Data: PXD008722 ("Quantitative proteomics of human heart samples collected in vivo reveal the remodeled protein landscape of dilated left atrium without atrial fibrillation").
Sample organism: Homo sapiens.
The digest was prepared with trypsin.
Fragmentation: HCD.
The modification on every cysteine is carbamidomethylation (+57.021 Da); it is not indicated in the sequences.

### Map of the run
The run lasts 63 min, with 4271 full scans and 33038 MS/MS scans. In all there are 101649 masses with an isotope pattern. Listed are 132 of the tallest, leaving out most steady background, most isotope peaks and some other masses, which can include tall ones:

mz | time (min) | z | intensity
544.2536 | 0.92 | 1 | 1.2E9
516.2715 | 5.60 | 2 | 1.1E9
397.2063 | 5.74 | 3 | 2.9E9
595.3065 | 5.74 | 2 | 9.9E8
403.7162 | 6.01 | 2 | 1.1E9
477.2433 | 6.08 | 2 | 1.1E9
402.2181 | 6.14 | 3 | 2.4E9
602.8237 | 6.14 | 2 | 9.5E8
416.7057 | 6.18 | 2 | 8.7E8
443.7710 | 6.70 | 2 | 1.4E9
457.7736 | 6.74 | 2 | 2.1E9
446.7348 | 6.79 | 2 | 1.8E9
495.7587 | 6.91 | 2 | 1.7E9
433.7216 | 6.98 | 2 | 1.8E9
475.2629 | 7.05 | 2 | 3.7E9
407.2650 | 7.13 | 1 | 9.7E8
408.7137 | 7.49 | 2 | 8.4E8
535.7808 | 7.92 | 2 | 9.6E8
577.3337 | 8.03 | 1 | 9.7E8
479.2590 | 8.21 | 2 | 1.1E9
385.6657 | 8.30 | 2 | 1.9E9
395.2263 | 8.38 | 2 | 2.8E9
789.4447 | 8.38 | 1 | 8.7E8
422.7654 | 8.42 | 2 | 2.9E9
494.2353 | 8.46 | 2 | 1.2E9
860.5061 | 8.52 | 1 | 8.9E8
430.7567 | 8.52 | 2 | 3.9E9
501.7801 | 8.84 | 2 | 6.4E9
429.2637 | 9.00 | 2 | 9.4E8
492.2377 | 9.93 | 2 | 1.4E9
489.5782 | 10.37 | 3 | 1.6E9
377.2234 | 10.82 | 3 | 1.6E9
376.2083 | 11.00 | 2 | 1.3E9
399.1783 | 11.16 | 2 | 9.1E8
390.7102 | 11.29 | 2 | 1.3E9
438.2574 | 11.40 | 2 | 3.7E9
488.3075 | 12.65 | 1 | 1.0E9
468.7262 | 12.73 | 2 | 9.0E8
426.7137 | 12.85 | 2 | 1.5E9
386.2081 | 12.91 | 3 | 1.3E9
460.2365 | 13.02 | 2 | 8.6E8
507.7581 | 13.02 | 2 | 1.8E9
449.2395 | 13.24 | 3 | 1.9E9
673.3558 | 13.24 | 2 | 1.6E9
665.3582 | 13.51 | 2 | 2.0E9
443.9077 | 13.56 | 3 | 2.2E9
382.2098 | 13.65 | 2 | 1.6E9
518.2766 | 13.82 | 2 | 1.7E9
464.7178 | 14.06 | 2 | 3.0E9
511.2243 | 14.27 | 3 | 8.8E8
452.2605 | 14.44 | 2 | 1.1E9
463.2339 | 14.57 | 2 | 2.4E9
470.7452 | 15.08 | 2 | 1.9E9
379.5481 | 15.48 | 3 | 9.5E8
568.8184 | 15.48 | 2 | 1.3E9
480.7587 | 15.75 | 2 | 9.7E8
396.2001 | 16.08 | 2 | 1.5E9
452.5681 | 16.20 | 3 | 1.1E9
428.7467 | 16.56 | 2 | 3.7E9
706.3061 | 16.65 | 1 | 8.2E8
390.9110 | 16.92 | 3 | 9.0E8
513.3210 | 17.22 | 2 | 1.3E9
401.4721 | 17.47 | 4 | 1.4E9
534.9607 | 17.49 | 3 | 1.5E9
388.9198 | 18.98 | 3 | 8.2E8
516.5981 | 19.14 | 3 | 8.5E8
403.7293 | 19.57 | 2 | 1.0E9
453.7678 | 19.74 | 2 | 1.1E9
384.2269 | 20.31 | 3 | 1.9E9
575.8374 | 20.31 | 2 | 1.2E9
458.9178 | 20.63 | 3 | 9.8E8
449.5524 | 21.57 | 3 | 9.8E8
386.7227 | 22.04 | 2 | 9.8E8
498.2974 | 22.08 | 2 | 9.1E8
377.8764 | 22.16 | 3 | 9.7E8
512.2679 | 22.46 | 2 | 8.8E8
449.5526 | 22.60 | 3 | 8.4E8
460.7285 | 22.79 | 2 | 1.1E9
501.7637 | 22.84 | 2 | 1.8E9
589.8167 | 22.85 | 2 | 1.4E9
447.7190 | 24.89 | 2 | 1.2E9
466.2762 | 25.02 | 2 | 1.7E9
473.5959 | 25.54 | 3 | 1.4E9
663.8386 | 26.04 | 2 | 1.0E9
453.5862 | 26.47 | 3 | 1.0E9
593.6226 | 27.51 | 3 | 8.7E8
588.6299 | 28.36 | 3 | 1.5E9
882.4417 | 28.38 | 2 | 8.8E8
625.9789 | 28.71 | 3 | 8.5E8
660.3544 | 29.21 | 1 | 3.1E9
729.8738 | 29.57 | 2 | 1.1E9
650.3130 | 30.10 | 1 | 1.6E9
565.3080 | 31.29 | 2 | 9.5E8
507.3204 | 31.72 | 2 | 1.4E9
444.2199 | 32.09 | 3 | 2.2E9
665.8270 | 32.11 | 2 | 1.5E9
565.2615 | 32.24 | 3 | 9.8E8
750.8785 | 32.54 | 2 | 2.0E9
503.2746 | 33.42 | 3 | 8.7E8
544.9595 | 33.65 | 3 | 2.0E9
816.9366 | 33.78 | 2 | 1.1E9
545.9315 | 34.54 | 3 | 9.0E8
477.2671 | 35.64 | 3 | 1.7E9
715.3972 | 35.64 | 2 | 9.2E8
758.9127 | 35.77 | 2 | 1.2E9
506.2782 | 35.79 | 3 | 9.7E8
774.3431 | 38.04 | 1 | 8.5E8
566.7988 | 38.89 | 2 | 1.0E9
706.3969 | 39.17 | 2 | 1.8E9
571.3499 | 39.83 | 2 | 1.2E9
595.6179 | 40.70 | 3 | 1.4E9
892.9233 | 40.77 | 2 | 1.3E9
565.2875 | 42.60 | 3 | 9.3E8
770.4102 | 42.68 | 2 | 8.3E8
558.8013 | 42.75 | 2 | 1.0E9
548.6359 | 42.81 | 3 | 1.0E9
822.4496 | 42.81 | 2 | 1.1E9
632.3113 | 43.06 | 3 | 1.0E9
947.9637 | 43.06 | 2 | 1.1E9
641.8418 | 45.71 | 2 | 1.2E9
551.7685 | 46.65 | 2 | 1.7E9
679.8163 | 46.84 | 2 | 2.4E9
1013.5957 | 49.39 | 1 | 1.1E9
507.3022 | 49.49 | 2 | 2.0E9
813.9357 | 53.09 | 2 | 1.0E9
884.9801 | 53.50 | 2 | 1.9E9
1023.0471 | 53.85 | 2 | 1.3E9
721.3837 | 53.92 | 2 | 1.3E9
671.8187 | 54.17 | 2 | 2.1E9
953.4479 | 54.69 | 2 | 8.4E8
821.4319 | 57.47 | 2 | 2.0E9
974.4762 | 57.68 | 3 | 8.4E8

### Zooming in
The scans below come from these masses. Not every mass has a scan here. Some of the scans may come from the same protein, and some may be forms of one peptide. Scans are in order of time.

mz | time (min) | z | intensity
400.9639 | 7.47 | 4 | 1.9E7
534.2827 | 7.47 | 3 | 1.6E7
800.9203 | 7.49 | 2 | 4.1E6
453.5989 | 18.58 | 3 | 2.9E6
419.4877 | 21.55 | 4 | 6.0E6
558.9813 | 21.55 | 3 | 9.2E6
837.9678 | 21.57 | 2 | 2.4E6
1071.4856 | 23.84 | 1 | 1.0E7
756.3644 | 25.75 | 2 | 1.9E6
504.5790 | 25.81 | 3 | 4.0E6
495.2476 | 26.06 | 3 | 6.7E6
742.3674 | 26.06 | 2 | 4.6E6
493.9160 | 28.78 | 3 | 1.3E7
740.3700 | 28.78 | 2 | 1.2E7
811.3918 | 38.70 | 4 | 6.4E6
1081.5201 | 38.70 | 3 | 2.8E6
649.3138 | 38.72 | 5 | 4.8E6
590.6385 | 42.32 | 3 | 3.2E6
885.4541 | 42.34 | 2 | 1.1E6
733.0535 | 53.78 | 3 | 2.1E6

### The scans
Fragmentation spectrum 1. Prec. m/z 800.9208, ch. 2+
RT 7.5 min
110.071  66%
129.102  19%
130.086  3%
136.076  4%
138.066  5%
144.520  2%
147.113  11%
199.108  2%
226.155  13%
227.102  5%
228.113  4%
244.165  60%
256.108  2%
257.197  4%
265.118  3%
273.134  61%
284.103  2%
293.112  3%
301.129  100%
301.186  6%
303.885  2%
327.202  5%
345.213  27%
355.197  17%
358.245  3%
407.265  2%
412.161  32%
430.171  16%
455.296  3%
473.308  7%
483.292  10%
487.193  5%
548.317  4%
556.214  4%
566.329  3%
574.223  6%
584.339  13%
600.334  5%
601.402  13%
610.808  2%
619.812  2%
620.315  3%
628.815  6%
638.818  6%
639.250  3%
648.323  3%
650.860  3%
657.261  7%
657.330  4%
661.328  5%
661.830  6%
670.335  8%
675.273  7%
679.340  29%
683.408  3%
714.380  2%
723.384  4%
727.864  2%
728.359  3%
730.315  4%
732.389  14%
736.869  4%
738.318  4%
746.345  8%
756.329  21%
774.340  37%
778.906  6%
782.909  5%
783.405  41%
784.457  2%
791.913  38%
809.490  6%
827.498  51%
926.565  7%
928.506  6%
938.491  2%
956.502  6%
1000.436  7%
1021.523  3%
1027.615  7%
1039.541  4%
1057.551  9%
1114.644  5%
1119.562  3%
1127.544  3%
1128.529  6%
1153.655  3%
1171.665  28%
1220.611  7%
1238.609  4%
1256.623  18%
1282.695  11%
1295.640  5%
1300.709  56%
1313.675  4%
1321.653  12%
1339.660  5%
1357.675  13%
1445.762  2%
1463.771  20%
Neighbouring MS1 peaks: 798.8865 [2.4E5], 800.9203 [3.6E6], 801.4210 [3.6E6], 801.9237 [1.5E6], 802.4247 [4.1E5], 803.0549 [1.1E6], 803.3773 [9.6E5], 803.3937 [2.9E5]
Plausible peptides:
* HYEGSTVPEKKTPK | secure, 99%
What each peak is: 110.07 [imm(H)]; 129.10 [y1-H2O]; 130.09 [y1-NH3]; 136.08 [imm(Y)]; 147.11 [y1]; 199.11 [int. TP]; 226.16 [y2-H2O]; 227.10 [int. PE]; 244.17 [y2]; 257.20 [int. KK]; 265.12 [int. YE-CO]; 273.13 [a2]; 293.11 [int. YE]; 301.13 [b2]; 327.20 [y3-H2O]; 345.21 [y3]; 355.20 [int. PEK]; 358.25 [int. KKT]; 412.16 [b3-H2O]; 430.17 [b3]; 455.30 [y4-H2O]; 473.31 [y4]; 483.29 [int. PEKK]; 487.19 [b4]; 556.21 [b5-H2O]; 574.22 [b5]; 584.34 [int. PEKKT]; 601.40 [y5]; 619.81 [b11-H2O^2]; 620.32 [b11-H2O^2 iso1]; 628.82 [b11^2]; 650.86 [y12^2]; 657.26 [b6-H2O]; 670.34 [b12-H2O^2]; 675.27 [b6]; 679.34 [b12^2]; 723.38 [y13-H2O^2]; 727.86 [b13^2]; 732.39 [y13^2]; 746.35 [a7]; 756.33 [b7-H2O]; 774.34 [b7]; 791.91 [p-H2O^2]; 809.49 [y7-H2O]; 827.50 [y7]; 926.57 [y8]; 1000.44 [b9]; 1027.62 [y9]; 1114.64 [y10]; 1128.53 [b10]; 1153.66 [y11-H2O]; 1171.67 [y11]; 1238.61 [b11-H2O]; 1256.62 [b11]; 1282.70 [y12-H2O]; 1300.71 [y12]; 1339.66 [b12-H2O]; 1357.68 [b12]; 1445.76 [y13-H2O]; 1463.77 [y13]

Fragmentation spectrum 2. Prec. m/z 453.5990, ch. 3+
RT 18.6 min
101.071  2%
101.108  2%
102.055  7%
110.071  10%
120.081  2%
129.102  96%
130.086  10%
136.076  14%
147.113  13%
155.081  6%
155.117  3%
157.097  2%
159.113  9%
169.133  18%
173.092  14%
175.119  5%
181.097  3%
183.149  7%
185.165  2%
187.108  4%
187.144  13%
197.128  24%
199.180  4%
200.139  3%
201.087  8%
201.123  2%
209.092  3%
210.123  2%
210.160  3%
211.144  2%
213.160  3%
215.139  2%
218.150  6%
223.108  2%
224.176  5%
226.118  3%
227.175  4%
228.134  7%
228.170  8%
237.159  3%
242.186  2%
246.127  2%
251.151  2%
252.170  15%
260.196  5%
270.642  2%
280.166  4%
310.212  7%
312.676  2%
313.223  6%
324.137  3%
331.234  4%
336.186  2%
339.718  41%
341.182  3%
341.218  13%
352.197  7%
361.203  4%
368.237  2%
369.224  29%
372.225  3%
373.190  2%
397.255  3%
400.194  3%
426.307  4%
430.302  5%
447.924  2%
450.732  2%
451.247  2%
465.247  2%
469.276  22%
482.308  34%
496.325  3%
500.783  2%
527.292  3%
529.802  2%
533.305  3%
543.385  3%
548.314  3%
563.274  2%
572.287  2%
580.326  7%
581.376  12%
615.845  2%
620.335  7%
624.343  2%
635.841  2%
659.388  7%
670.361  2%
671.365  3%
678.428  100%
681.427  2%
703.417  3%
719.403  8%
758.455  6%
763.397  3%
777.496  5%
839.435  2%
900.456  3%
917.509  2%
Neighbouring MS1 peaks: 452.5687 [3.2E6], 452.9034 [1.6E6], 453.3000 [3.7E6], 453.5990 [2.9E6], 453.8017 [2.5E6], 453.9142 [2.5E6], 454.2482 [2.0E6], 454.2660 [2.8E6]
Plausible peptides:
* KGQKDVCIVLAK | probable, 90%
What each peak is: 101.07 [imm(Q)]; 101.11 [a1]; 129.10 [y1-H2O]; 130.09 [y1-NH3]; 147.11 [y1]; 200.14 [y2-H2O]; 201.12 [y2-NH3]; 218.15 [y2]; 270.64 [b5-NH3^2]; 313.22 [y3-H2O]; 331.23 [y3]; 400.19 [b7-NH3^2]; 430.30 [y4]; 447.92 [p-NH3^3]; 465.25 [b8^2]; 543.39 [y5]; 615.85 [y11^2]; 703.42 [y6]; 917.51 [y8]
Looks chimeric with: AETGDKVYVHLK, 3+, precursor 453.91. Ions: 201.09 [b2]; 260.20 [y2]; 397.26 [y3]; 496.33 [y4]; 659.39 [y5]; 758.46 [y6]

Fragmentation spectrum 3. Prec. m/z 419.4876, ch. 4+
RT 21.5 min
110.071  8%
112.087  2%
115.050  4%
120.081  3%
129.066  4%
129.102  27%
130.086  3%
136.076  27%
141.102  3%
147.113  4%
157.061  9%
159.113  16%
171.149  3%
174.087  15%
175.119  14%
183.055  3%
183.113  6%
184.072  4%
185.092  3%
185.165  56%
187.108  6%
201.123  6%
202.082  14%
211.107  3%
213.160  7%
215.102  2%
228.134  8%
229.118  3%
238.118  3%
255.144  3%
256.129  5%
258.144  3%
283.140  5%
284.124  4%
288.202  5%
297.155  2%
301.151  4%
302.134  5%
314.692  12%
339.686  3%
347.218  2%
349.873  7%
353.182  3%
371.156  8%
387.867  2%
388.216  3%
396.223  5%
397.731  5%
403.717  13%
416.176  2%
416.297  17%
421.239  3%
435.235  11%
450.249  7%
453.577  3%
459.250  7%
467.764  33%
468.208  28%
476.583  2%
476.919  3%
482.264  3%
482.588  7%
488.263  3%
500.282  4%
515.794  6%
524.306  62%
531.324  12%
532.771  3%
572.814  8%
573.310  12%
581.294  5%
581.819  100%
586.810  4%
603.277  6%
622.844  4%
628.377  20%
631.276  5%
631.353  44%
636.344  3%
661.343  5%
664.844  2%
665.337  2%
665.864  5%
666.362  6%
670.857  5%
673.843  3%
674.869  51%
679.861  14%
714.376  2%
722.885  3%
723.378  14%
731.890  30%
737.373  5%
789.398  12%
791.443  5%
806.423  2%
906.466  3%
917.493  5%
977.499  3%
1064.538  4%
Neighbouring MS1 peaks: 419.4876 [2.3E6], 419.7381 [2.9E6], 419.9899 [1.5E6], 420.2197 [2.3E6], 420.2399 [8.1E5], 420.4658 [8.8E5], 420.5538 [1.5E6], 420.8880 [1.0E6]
Plausible peptides:
* VINSVDIKQSRPYR | secure, 99%
What each peak is: 112.09 [imm(R-NH3)]; 136.08 [imm(Y)]; 159.11 [int. SV-CO]; 174.09 [int. NS-CO]; 175.12 [y1]; 184.07 [int. NS-H2O]; 185.17 [a2]; 187.11 [int. SV]; 201.12 [int. DI-CO]; 202.08 [int. NS]; 213.16 [b2]; 215.10 [int. VD]; 228.13 [int. IN]; 229.12 [int. DI]; 283.14 [int. NSV-H2O]; 284.12 [int. SVD-H2O]; 301.15 [int. NSV]; 302.13 [int. SVD]; 339.69 [y5^2]; 349.87 [y8^3]; 388.22 [y9^3]; 396.22 [b4-H2O]; 403.72 [y6^2]; 416.18 [int. NSVD]; 421.24 [y10^3]; 435.24 [y3]; 450.25 [y11^3]; 459.25 [y7-NH3^2]; 467.76 [y7^2]; 488.26 [y12^3]; 515.79 [y8-NH3^2]; 524.31 [y8^2]; 572.81 [y9-H2O^2]; 573.31 [y9-NH3^2]; 581.82 [y9^2]; 622.84 [y10-NH3^2]; 631.35 [y10^2]; 661.34 [y5-NH3]; 665.86 [y11-H2O^2]; 666.36 [y11-NH3^2]; 674.87 [y11^2]; 722.89 [y12-H2O^2]; 723.38 [y12-NH3^2]; 731.89 [y12^2]; 789.40 [y6-NH3]; 806.42 [y6]; 917.49 [y7-NH3]

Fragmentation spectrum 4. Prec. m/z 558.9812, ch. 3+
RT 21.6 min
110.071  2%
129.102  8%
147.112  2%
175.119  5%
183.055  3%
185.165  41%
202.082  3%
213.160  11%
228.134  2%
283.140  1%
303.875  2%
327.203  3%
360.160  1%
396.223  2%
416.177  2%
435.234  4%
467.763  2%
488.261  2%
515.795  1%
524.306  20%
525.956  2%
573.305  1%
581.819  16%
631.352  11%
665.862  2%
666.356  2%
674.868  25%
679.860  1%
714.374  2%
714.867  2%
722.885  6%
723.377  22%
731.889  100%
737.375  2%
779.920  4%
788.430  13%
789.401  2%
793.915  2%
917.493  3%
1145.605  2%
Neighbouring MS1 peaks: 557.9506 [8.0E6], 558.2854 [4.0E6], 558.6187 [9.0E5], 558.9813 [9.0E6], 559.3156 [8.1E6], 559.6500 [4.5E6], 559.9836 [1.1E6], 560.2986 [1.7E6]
Same neutral mass as scan 3, in a different charge state and at about the same time. The peaks in common include that scan's y3, y7^2, y8^2, y9^2, y10^2, y11^2, y12^2 and y12^3.
Plausible peptides:
* VINSVDIKQSRPYR | secure, 99%
What each peak is: 175.12 [y1]; 185.17 [a2]; 202.08 [int. NS]; 213.16 [b2]; 228.13 [int. IN]; 327.20 [b3]; 396.22 [b4-H2O]; 416.18 [int. NSVD]; 435.23 [y3]; 467.76 [y7^2]; 488.26 [y12^3]; 515.80 [y8-NH3^2]; 524.31 [y8^2]; 525.96 [y13^3]; 573.31 [y9-NH3^2]; 581.82 [y9^2]; 631.35 [y10^2]; 665.86 [y11-H2O^2]; 666.36 [y11-NH3^2]; 674.87 [y11^2]; 722.89 [y12-H2O^2]; 723.38 [y12-NH3^2]; 731.89 [y12^2]; 779.92 [y13-NH3^2]; 788.43 [y13^2]; 789.40 [y6-NH3]; 917.49 [y7-NH3]; 1145.61 [y9-NH3]

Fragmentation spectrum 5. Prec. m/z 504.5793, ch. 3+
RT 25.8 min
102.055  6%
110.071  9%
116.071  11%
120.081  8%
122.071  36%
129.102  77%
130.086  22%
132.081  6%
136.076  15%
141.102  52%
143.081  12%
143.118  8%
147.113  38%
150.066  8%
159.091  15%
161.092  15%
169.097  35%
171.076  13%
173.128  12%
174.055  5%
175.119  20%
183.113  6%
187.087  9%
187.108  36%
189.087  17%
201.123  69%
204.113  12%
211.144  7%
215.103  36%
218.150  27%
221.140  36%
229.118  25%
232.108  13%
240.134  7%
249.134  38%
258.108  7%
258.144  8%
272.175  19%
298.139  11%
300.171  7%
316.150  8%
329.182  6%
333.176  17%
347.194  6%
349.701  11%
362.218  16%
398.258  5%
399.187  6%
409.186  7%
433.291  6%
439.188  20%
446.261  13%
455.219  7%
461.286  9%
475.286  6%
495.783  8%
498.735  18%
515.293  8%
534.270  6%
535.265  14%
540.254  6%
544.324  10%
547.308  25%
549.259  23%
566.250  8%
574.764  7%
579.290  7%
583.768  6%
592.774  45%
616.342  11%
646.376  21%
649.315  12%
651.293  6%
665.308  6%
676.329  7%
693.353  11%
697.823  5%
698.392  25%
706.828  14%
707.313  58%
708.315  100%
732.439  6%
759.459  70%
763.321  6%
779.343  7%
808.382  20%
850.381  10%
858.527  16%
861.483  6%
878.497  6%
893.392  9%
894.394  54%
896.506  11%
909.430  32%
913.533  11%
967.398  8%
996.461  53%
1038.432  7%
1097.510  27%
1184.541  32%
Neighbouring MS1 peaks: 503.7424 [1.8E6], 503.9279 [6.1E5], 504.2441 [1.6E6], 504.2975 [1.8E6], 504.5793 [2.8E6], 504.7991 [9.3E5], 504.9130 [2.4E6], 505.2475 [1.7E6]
Plausible peptides:
* VDLSTSTDW(diox)KEAK | probable, 90%
What each peak is: 102.06 [imm(E)]; 129.10 [y1-H2O]; 130.09 [y1-NH3]; 147.11 [y1]; 159.09 [imm(W)]; 187.11 [a2]; 201.12 [y2-NH3]; 215.10 [b2]; 218.15 [y2]; 298.14 [int. DLS-H2O]; 316.15 [int. DLS]; 329.18 [y3-H2O]; 347.19 [y3]; 455.22 [y7^2]; 475.29 [y4]; 498.74 [y8^2]; 540.25 [y9-H2O^2]; 549.26 [y9^2]; 574.76 [b10-NH3^2]; 583.77 [y10-H2O^2]; 592.77 [y10^2]; 649.32 [y11^2]; 676.33 [y5-NH3]; 693.35 [y5]; 697.82 [y12-H2O^2]; 706.83 [y12^2]; 808.38 [y6]; 909.43 [y7]; 996.46 [y8]; 1097.51 [y9]; 1184.54 [y10]

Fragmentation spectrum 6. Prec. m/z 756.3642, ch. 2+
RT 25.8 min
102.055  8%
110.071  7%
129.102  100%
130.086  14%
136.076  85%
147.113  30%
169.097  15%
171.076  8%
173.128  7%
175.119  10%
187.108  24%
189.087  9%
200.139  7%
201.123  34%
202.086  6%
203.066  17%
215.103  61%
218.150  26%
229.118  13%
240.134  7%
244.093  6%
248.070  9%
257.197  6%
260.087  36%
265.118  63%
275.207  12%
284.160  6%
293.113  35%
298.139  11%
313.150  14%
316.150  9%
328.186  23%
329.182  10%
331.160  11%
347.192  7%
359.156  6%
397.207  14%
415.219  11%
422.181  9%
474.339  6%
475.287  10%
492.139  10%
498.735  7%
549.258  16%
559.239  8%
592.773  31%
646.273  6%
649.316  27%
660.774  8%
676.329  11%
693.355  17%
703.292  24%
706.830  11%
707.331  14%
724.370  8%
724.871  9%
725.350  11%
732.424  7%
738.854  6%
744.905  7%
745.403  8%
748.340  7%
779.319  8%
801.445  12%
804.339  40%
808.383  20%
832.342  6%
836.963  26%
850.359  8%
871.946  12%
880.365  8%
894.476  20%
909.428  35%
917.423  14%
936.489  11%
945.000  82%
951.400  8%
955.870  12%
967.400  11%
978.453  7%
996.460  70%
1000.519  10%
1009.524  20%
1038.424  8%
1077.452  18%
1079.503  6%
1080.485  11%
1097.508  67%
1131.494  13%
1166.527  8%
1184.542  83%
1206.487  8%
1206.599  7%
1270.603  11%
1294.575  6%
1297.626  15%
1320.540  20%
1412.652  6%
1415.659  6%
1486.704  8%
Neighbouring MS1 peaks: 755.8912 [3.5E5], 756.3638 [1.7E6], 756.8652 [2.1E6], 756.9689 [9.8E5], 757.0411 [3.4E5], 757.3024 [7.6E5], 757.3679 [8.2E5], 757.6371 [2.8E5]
Same neutral mass as scan 5, in a different charge state and at about the same time. Recurring here: that scan's y8, y8^2, y9, y9^2, y10, y10^2, y11^2 and y12^2.
Plausible peptides:
* VDLSTSTDW(diox)KEAK | probable, 90%
What each peak is: 102.06 [imm(E)]; 129.10 [y1-H2O]; 130.09 [y1-NH3]; 147.11 [y1]; 187.11 [a2]; 200.14 [y2-H2O]; 201.12 [y2-NH3]; 215.10 [b2]; 218.15 [y2]; 298.14 [int. DLS-H2O]; 316.15 [int. DLS]; 328.19 [b3]; 329.18 [y3-H2O]; 347.19 [y3]; 397.21 [b4-H2O]; 415.22 [b4]; 475.29 [y4]; 498.74 [y8^2]; 549.26 [y9^2]; 592.77 [y10^2]; 649.32 [y11^2]; 676.33 [y5-NH3]; 693.36 [y5]; 706.83 [y12^2]; 707.33 [y12^2 iso1]; 808.38 [y6]; 909.43 [y7]; 978.45 [y8-H2O]; 996.46 [y8]; 1079.50 [y9-H2O]; 1080.49 [y9-NH3]; 1097.51 [y9]; 1166.53 [y10-H2O]; 1184.54 [y10]; 1294.58 [b11]; 1297.63 [y11]; 1412.65 [y12]

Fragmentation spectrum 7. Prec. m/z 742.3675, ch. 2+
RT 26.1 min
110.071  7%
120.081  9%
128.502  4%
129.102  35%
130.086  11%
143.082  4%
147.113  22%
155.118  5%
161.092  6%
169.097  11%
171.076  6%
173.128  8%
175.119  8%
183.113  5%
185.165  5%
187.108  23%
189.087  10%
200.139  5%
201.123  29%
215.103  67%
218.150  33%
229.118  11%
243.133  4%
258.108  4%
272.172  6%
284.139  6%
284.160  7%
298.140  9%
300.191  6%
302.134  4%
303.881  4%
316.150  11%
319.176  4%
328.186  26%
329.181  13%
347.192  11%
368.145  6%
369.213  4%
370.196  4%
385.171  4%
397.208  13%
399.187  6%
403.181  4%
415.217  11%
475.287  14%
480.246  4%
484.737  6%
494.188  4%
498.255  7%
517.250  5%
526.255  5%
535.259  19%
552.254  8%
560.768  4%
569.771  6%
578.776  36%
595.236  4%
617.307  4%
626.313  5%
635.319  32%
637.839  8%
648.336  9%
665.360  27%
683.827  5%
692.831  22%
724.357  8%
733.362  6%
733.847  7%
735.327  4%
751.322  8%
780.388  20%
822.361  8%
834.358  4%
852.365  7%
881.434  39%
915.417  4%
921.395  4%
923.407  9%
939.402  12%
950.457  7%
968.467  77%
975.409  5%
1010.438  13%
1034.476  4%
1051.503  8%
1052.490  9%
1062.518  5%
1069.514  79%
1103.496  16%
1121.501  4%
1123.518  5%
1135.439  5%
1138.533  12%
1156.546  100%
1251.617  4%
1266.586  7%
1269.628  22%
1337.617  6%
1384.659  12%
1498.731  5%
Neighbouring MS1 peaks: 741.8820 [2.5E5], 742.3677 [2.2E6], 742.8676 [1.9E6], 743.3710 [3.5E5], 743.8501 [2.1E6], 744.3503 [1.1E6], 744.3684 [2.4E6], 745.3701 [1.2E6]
Relative to scan 6, this peptide measures about 27.99 Da lighter. The peaks in common include that scan's b2, b3, b4, y1, y2, y3 and y4. Shifted by that mass: scan 6's b11 to 1266.59, y5 to 665.36, y6 to 780.39, y7 to 881.43, y8 to 968.47.
Plausible peptides:
* VDLSTSTDW(kyn)KEAK | probable, 90%
What each peak is: 129.10 [y1-H2O]; 130.09 [y1-NH3]; 147.11 [y1]; 161.09 [int. ST-CO]; 171.08 [int. ST-H2O]; 187.11 [a2]; 189.09 [int. ST]; 200.14 [y2-H2O]; 201.12 [y2-NH3]; 215.10 [b2]; 218.15 [y2]; 229.12 [int. DL]; 298.14 [int. DLS-H2O]; 300.19 [a3]; 316.15 [int. DLS]; 319.18 [int. W(kyn)K]; 328.19 [b3]; 329.18 [y3-H2O]; 347.19 [y3]; 397.21 [b4-H2O]; 415.22 [b4]; 475.29 [y4]; 484.74 [y8^2]; 494.19 [int. STDW(kyn)]; 498.26 [b5-H2O]; 526.26 [y9-H2O^2]; 535.26 [y9^2]; 569.77 [y10-H2O^2]; 578.78 [y10^2]; 626.31 [y11-H2O^2]; 635.32 [y11^2]; 648.34 [y5-NH3]; 665.36 [y5]; 683.83 [y12-H2O^2]; 692.83 [y12^2]; 733.36 [p-H2O^2]; 733.85 [p-NH3^2]; 780.39 [y6]; 881.43 [y7]; 950.46 [y8-H2O]; 968.47 [y8]; 1051.50 [y9-H2O]; 1052.49 [y9-NH3]; 1069.51 [y9]; 1138.53 [y10-H2O]; 1156.55 [y10]; 1251.62 [y11-H2O]; 1266.59 [b11]; 1269.63 [y11]; 1337.62 [b12]; 1384.66 [y12]

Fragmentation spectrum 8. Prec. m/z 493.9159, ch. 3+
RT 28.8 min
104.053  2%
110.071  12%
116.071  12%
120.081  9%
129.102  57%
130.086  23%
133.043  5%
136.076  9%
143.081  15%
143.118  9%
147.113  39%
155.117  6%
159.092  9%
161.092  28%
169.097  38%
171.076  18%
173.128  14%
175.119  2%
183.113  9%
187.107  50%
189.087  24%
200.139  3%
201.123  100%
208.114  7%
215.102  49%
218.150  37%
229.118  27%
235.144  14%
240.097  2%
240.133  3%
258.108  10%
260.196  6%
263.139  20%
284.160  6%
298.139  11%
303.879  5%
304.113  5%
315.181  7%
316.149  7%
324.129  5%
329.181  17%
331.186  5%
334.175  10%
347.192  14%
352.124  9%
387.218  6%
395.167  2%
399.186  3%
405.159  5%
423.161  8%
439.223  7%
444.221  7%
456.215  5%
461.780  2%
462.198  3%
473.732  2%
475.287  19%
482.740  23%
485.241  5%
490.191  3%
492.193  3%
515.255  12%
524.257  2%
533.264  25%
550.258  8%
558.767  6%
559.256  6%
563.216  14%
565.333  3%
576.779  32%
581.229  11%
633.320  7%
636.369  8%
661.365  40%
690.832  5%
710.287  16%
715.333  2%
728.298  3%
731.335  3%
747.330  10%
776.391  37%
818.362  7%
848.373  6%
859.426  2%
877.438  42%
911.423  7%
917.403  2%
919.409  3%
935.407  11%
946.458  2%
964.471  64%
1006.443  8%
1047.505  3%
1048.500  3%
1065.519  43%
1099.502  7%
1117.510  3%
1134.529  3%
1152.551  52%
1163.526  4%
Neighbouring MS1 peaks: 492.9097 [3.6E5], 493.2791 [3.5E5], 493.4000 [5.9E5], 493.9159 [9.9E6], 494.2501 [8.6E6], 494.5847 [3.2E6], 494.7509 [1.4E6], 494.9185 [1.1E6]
Relative to scan 7, this peptide measures about 3.99 Da lighter. The peaks in common include that scan's b2, y1, y2, y3 and y4. Moved by the same mass, divided by the ion's charge: scan 7's y5 to 661.37, y6 to 776.39, y7 to 877.44, y8 to 964.47, y8^2 to 482.74.
Plausible peptides:
* VDLSTSTDWKEAK | secure, 99%
What each peak is: 129.10 [y1-H2O]; 130.09 [y1-NH3]; 147.11 [y1]; 159.09 [imm(W)]; 161.09 [int. ST-CO]; 171.08 [int. ST-H2O]; 187.11 [a2]; 189.09 [int. ST]; 200.14 [y2-H2O]; 201.12 [y2-NH3]; 215.10 [b2]; 218.15 [y2]; 229.12 [int. DL]; 298.14 [int. DLS-H2O]; 304.11 [int. STD]; 315.18 [int. WK]; 316.15 [int. DLS]; 329.18 [y3-H2O]; 331.19 [y5^2]; 347.19 [y3]; 405.16 [int. TSTD]; 439.22 [y7^2]; 444.22 [int. WKE]; 473.73 [y8-H2O^2]; 475.29 [y4]; 482.74 [y8^2]; 490.19 [int. STDW]; 524.26 [y9-H2O^2]; 533.26 [y9^2]; 558.77 [b10-NH3^2]; 576.78 [y10^2]; 633.32 [y11^2]; 661.37 [y5]; 690.83 [y12^2]; 776.39 [y6]; 859.43 [y7-H2O]; 877.44 [y7]; 946.46 [y8-H2O]; 964.47 [y8]; 1047.51 [y9-H2O]; 1048.50 [y9-NH3]; 1065.52 [y9]; 1152.55 [y10]

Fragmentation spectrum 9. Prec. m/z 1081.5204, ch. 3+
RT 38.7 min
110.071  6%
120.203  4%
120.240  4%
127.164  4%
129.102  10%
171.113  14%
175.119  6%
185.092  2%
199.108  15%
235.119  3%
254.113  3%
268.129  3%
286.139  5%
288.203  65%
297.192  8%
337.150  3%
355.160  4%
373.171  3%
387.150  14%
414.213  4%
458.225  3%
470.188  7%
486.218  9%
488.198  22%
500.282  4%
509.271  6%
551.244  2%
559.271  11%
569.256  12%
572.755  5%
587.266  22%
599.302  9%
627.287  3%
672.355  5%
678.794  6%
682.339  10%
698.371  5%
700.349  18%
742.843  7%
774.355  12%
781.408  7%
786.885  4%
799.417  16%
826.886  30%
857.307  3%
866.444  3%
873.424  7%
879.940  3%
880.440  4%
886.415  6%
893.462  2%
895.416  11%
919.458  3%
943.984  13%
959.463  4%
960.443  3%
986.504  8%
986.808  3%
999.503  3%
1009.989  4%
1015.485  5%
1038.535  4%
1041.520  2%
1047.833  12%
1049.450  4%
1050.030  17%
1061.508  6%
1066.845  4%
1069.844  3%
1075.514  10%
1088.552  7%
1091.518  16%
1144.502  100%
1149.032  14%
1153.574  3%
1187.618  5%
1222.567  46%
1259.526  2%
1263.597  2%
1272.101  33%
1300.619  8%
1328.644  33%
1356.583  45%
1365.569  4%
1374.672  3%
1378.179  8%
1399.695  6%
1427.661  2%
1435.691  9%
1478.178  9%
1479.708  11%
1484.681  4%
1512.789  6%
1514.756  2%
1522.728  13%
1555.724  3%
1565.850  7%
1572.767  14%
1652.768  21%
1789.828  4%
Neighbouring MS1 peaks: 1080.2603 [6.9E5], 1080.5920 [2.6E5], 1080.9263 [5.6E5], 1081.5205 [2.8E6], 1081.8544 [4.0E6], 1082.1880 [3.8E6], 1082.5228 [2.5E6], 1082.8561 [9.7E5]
Plausible peptides:
* TPSSDVLVFDYTKHPAKPDPSGECNPDLR | secure, 99%
What each peak is: 110.07 [imm(H)]; 171.11 [a2]; 175.12 [y1]; 185.09 [int. PS]; 199.11 [b2]; 235.12 [int. HP]; 268.13 [b3-H2O]; 286.14 [b3]; 288.20 [y2]; 297.19 [int. PAK]; 355.16 [b4-H2O]; 373.17 [b4]; 387.15 [int. PSSD]; 470.19 [b5-H2O]; 486.22 [int. PSSDV]; 488.20 [b5]; 500.28 [y4]; 509.27 [int. PAKPD]; 559.27 [a6]; 569.26 [b6-H2O]; 572.76 [y10^2]; 587.27 [b6]; 599.30 [int. PSSDVL]; 672.36 [a7]; 678.79 [y12^2]; 682.34 [b7-H2O]; 700.35 [b7]; 742.84 [y13^2]; 774.36 [y6]; 781.41 [b8-H2O]; 786.89 [b14-H2O^2]; 799.42 [b8]; 826.89 [y15^2]; 879.94 [b16^2]; 880.44 [b16^2 iso1]; 886.42 [y16-H2O^2]; 895.42 [y16^2]; 943.98 [b17^2]; 959.46 [y17^2]; 1009.99 [y18^2]; 1015.49 [y27^3]; 1041.52 [b19-NH3^2]; 1047.83 [y28^3]; 1050.03 [b19^2]; 1061.51 [b10]; 1075.51 [p-H2O^3]; 1091.52 [y19^2]; 1144.50 [y10]; 1149.03 [y20^2]; 1222.57 [y21^2]; 1259.53 [y11]; 1263.60 [y22-NH3^2]; 1272.10 [y22^2]; 1328.64 [y23^2]; 1356.58 [y12]; 1378.18 [y24^2]; 1435.69 [y25^2]; 1478.18 [b27^2]; 1484.68 [y13]; 1522.73 [y27^2]; 1555.72 [y14]; 1572.77 [b14-H2O]; 1652.77 [y15]; 1789.83 [y16]

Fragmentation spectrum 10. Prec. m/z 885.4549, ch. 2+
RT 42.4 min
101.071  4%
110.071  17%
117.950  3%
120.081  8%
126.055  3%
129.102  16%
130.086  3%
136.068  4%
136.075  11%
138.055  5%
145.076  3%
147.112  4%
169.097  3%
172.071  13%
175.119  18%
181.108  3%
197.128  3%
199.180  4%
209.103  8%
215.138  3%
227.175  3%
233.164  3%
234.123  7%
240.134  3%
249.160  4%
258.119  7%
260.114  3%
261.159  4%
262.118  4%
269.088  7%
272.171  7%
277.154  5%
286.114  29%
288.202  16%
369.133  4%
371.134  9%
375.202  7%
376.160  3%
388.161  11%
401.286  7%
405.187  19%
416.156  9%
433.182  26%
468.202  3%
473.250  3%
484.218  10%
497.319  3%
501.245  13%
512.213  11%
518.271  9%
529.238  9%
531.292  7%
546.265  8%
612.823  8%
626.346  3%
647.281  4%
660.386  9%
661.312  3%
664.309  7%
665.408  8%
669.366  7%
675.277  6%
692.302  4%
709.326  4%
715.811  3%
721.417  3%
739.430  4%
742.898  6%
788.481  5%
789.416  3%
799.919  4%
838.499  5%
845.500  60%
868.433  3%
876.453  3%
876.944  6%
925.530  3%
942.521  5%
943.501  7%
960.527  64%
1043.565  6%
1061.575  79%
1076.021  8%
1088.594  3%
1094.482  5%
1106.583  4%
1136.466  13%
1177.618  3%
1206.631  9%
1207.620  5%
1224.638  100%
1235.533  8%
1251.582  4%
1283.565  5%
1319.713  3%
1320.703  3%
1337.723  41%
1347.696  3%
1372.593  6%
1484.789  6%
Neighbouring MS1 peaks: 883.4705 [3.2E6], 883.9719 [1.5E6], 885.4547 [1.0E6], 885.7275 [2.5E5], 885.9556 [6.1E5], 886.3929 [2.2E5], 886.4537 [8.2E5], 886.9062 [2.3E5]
Plausible peptides:
* GNNFLYTN(deam)GKCVILR | secure, 99%
What each peak is: 120.08 [imm(F)]; 136.08 [imm(Y)]; 172.07 [b2]; 175.12 [y1]; 199.18 [int. IL-CO]; 227.18 [int. IL]; 233.16 [int. FL-CO]; 234.12 [int. NF-CO]; 249.16 [int. LY-CO]; 258.12 [a3]; 261.16 [int. FL]; 262.12 [int. NF]; 269.09 [b3-NH3]; 277.15 [int. LY]; 286.11 [b3]; 288.20 [y2]; 375.20 [int. NFL]; 376.16 [int. NNF]; 401.29 [y3]; 405.19 [a4]; 416.16 [b4-NH3]; 433.18 [b4]; 518.27 [a5]; 529.24 [b5-NH3]; 531.29 [y9^2]; 546.27 [b5]; 612.82 [y10^2]; 660.39 [y5]; 669.37 [y11^2]; 692.30 [b6-NH3]; 709.33 [b6]; 742.90 [y12^2]; 788.48 [y6]; 799.92 [y13^2]; 845.50 [y7]; 876.45 [p-H2O^2]; 876.94 [p-NH3^2]; 943.50 [y8-NH3]; 960.53 [y8]; 1043.57 [y9-H2O]; 1061.58 [y9]; 1206.63 [y10-H2O]; 1207.62 [y10-NH3]; 1224.64 [y10]; 1319.71 [y11-H2O]; 1320.70 [y11-NH3]; 1337.72 [y11]; 1484.79 [y12]

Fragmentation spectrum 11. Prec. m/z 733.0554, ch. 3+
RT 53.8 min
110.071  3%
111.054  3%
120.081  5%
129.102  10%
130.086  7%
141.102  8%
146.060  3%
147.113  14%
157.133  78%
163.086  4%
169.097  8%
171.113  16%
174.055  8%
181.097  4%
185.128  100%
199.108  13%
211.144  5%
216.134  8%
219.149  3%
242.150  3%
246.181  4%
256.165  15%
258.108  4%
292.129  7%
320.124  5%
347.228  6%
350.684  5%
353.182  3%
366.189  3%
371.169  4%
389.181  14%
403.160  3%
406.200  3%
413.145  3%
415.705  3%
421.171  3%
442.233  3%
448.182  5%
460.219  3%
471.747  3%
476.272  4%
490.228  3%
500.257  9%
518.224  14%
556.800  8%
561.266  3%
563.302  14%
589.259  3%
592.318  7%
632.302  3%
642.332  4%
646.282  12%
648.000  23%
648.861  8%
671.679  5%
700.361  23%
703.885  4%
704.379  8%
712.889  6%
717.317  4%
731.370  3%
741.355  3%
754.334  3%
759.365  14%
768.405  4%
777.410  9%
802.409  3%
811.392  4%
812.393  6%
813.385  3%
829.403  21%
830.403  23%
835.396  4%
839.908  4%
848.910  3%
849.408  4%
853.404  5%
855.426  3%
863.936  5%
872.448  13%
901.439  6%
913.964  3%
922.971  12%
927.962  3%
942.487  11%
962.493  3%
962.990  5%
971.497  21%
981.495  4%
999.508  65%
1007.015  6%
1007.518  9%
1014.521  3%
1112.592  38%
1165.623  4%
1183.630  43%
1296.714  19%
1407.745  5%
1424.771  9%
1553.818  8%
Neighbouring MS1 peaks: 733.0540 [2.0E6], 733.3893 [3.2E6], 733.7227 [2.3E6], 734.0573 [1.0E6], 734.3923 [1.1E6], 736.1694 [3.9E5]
Plausible peptides:
* ALAPTW(kyn)EQLALGLEHSETVK | probable, 90%
What each peak is: 110.07 [imm(H)]; 129.10 [y1-H2O]; 130.09 [y1-NH3]; 141.10 [int. AP-CO]; 147.11 [y1]; 157.13 [a2]; 169.10 [int. AP]; 171.11 [int. LG]; 181.10 [int. PT-H2O]; 185.13 [b2]; 199.11 [int. PT]; 242.15 [int. QL]; 246.18 [y2]; 256.17 [b3]; 258.11 [int. EQ]; 292.13 [int. TW(kyn)]; 320.12 [int. W(kyn)E]; 347.23 [y3]; 350.68 [y6^2]; 371.17 [int. PTW(kyn)-H2O]; 389.18 [int. PTW(kyn)]; 403.16 [int. TW(kyn)E-H2O]; 406.20 [y7-H2O^2]; 421.17 [int. TW(kyn)E]; 448.18 [int. W(kyn)EQ]; 460.22 [int. APTW(kyn)]; 471.75 [y8^2]; 476.27 [y4]; 500.26 [y9^2]; 518.22 [int. PTW(kyn)E]; 556.80 [y10^2]; 561.27 [int. W(kyn)EQL]; 563.30 [y5]; 592.32 [y11^2]; 646.28 [int. PTW(kyn)EQ]; 648.00 [y17^3]; 648.86 [y12^2]; 671.68 [y18^3]; 700.36 [y6]; 703.89 [y13-H2O^2]; 704.38 [y13-NH3^2]; 712.89 [y13^2]; 759.37 [int. PTW(kyn)EQL]; 768.41 [y14-H2O^2]; 777.41 [y14^2]; 811.39 [y7-H2O]; 829.40 [y7]; 830.40 [y7 iso1]; 863.94 [y15-NH3^2]; 872.45 [y15^2]; 901.44 [b8]; 913.96 [y16-H2O^2]; 922.97 [y16^2]; 942.49 [y8]; 962.49 [y17-H2O^2]; 962.99 [y17-NH3^2]; 971.50 [y17^2]; 981.50 [y9-H2O]; 999.51 [y9]; 1007.02 [y18^2]; 1007.52 [y18^2 iso1]; 1014.52 [b9]; 1112.59 [y10]; 1165.62 [y11-H2O]; 1183.63 [y11]; 1296.71 [y12]; 1407.75 [y13-NH3]; 1424.77 [y13]; 1553.82 [y14]

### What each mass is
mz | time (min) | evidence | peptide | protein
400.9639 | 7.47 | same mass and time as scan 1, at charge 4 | HYEGSTVPEKKTPK | HP
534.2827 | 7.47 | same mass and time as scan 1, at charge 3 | HYEGSTVPEKKTPK | HP
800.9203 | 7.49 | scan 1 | HYEGSTVPEKKTPK | HP
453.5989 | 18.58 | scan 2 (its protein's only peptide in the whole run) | KGQKDVCIVLAK | CHMP3 (rests on one peptide)
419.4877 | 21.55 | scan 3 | VINSVDIKQSRPYR | WDR1
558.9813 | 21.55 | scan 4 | VINSVDIKQSRPYR | WDR1
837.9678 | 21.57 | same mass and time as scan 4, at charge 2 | VINSVDIKQSRPYR | WDR1
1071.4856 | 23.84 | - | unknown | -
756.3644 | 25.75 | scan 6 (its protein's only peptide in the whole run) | VDLSTSTDW(diox)KEAK | MACROD1 (rests on one peptide)
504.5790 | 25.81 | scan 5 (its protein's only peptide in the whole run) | VDLSTSTDW(diox)KEAK | MACROD1 (rests on one peptide)
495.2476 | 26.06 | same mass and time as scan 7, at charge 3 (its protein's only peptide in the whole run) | VDLSTSTDW(kyn)KEAK | MACROD1 (rests on one peptide)
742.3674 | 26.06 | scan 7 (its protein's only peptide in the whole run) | VDLSTSTDW(kyn)KEAK | MACROD1 (rests on one peptide)
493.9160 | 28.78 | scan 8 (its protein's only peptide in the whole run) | VDLSTSTDWKEAK | MACROD1 (rests on one peptide)
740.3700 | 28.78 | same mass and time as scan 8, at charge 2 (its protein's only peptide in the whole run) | VDLSTSTDWKEAK | MACROD1 (rests on one peptide)
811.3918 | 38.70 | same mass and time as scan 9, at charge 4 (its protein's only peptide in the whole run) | TPSSDVLVFDYTKHPAKPDPSGECNPDLR | RBBP7 (rests on one peptide)
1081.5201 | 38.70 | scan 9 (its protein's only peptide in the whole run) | TPSSDVLVFDYTKHPAKPDPSGECNPDLR | RBBP7 (rests on one peptide)
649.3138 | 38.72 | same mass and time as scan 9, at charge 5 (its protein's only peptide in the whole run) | TPSSDVLVFDYTKHPAKPDPSGECNPDLR | RBBP7 (rests on one peptide)
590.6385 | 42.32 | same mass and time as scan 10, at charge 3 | GNNFLYTN(deam)GKCVILR | WDR1
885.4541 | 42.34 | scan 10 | GNNFLYTN(deam)GKCVILR | WDR1
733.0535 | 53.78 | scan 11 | ALAPTW(kyn)EQLALGLEHSETVK | TXNDC5

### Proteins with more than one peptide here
- Scans 3, 4 and 10: 2 peptides of WD repeat-containing protein 1 (WDR1, O75083). These scans cover residues 29-43 and 148-161 of its 606 residues.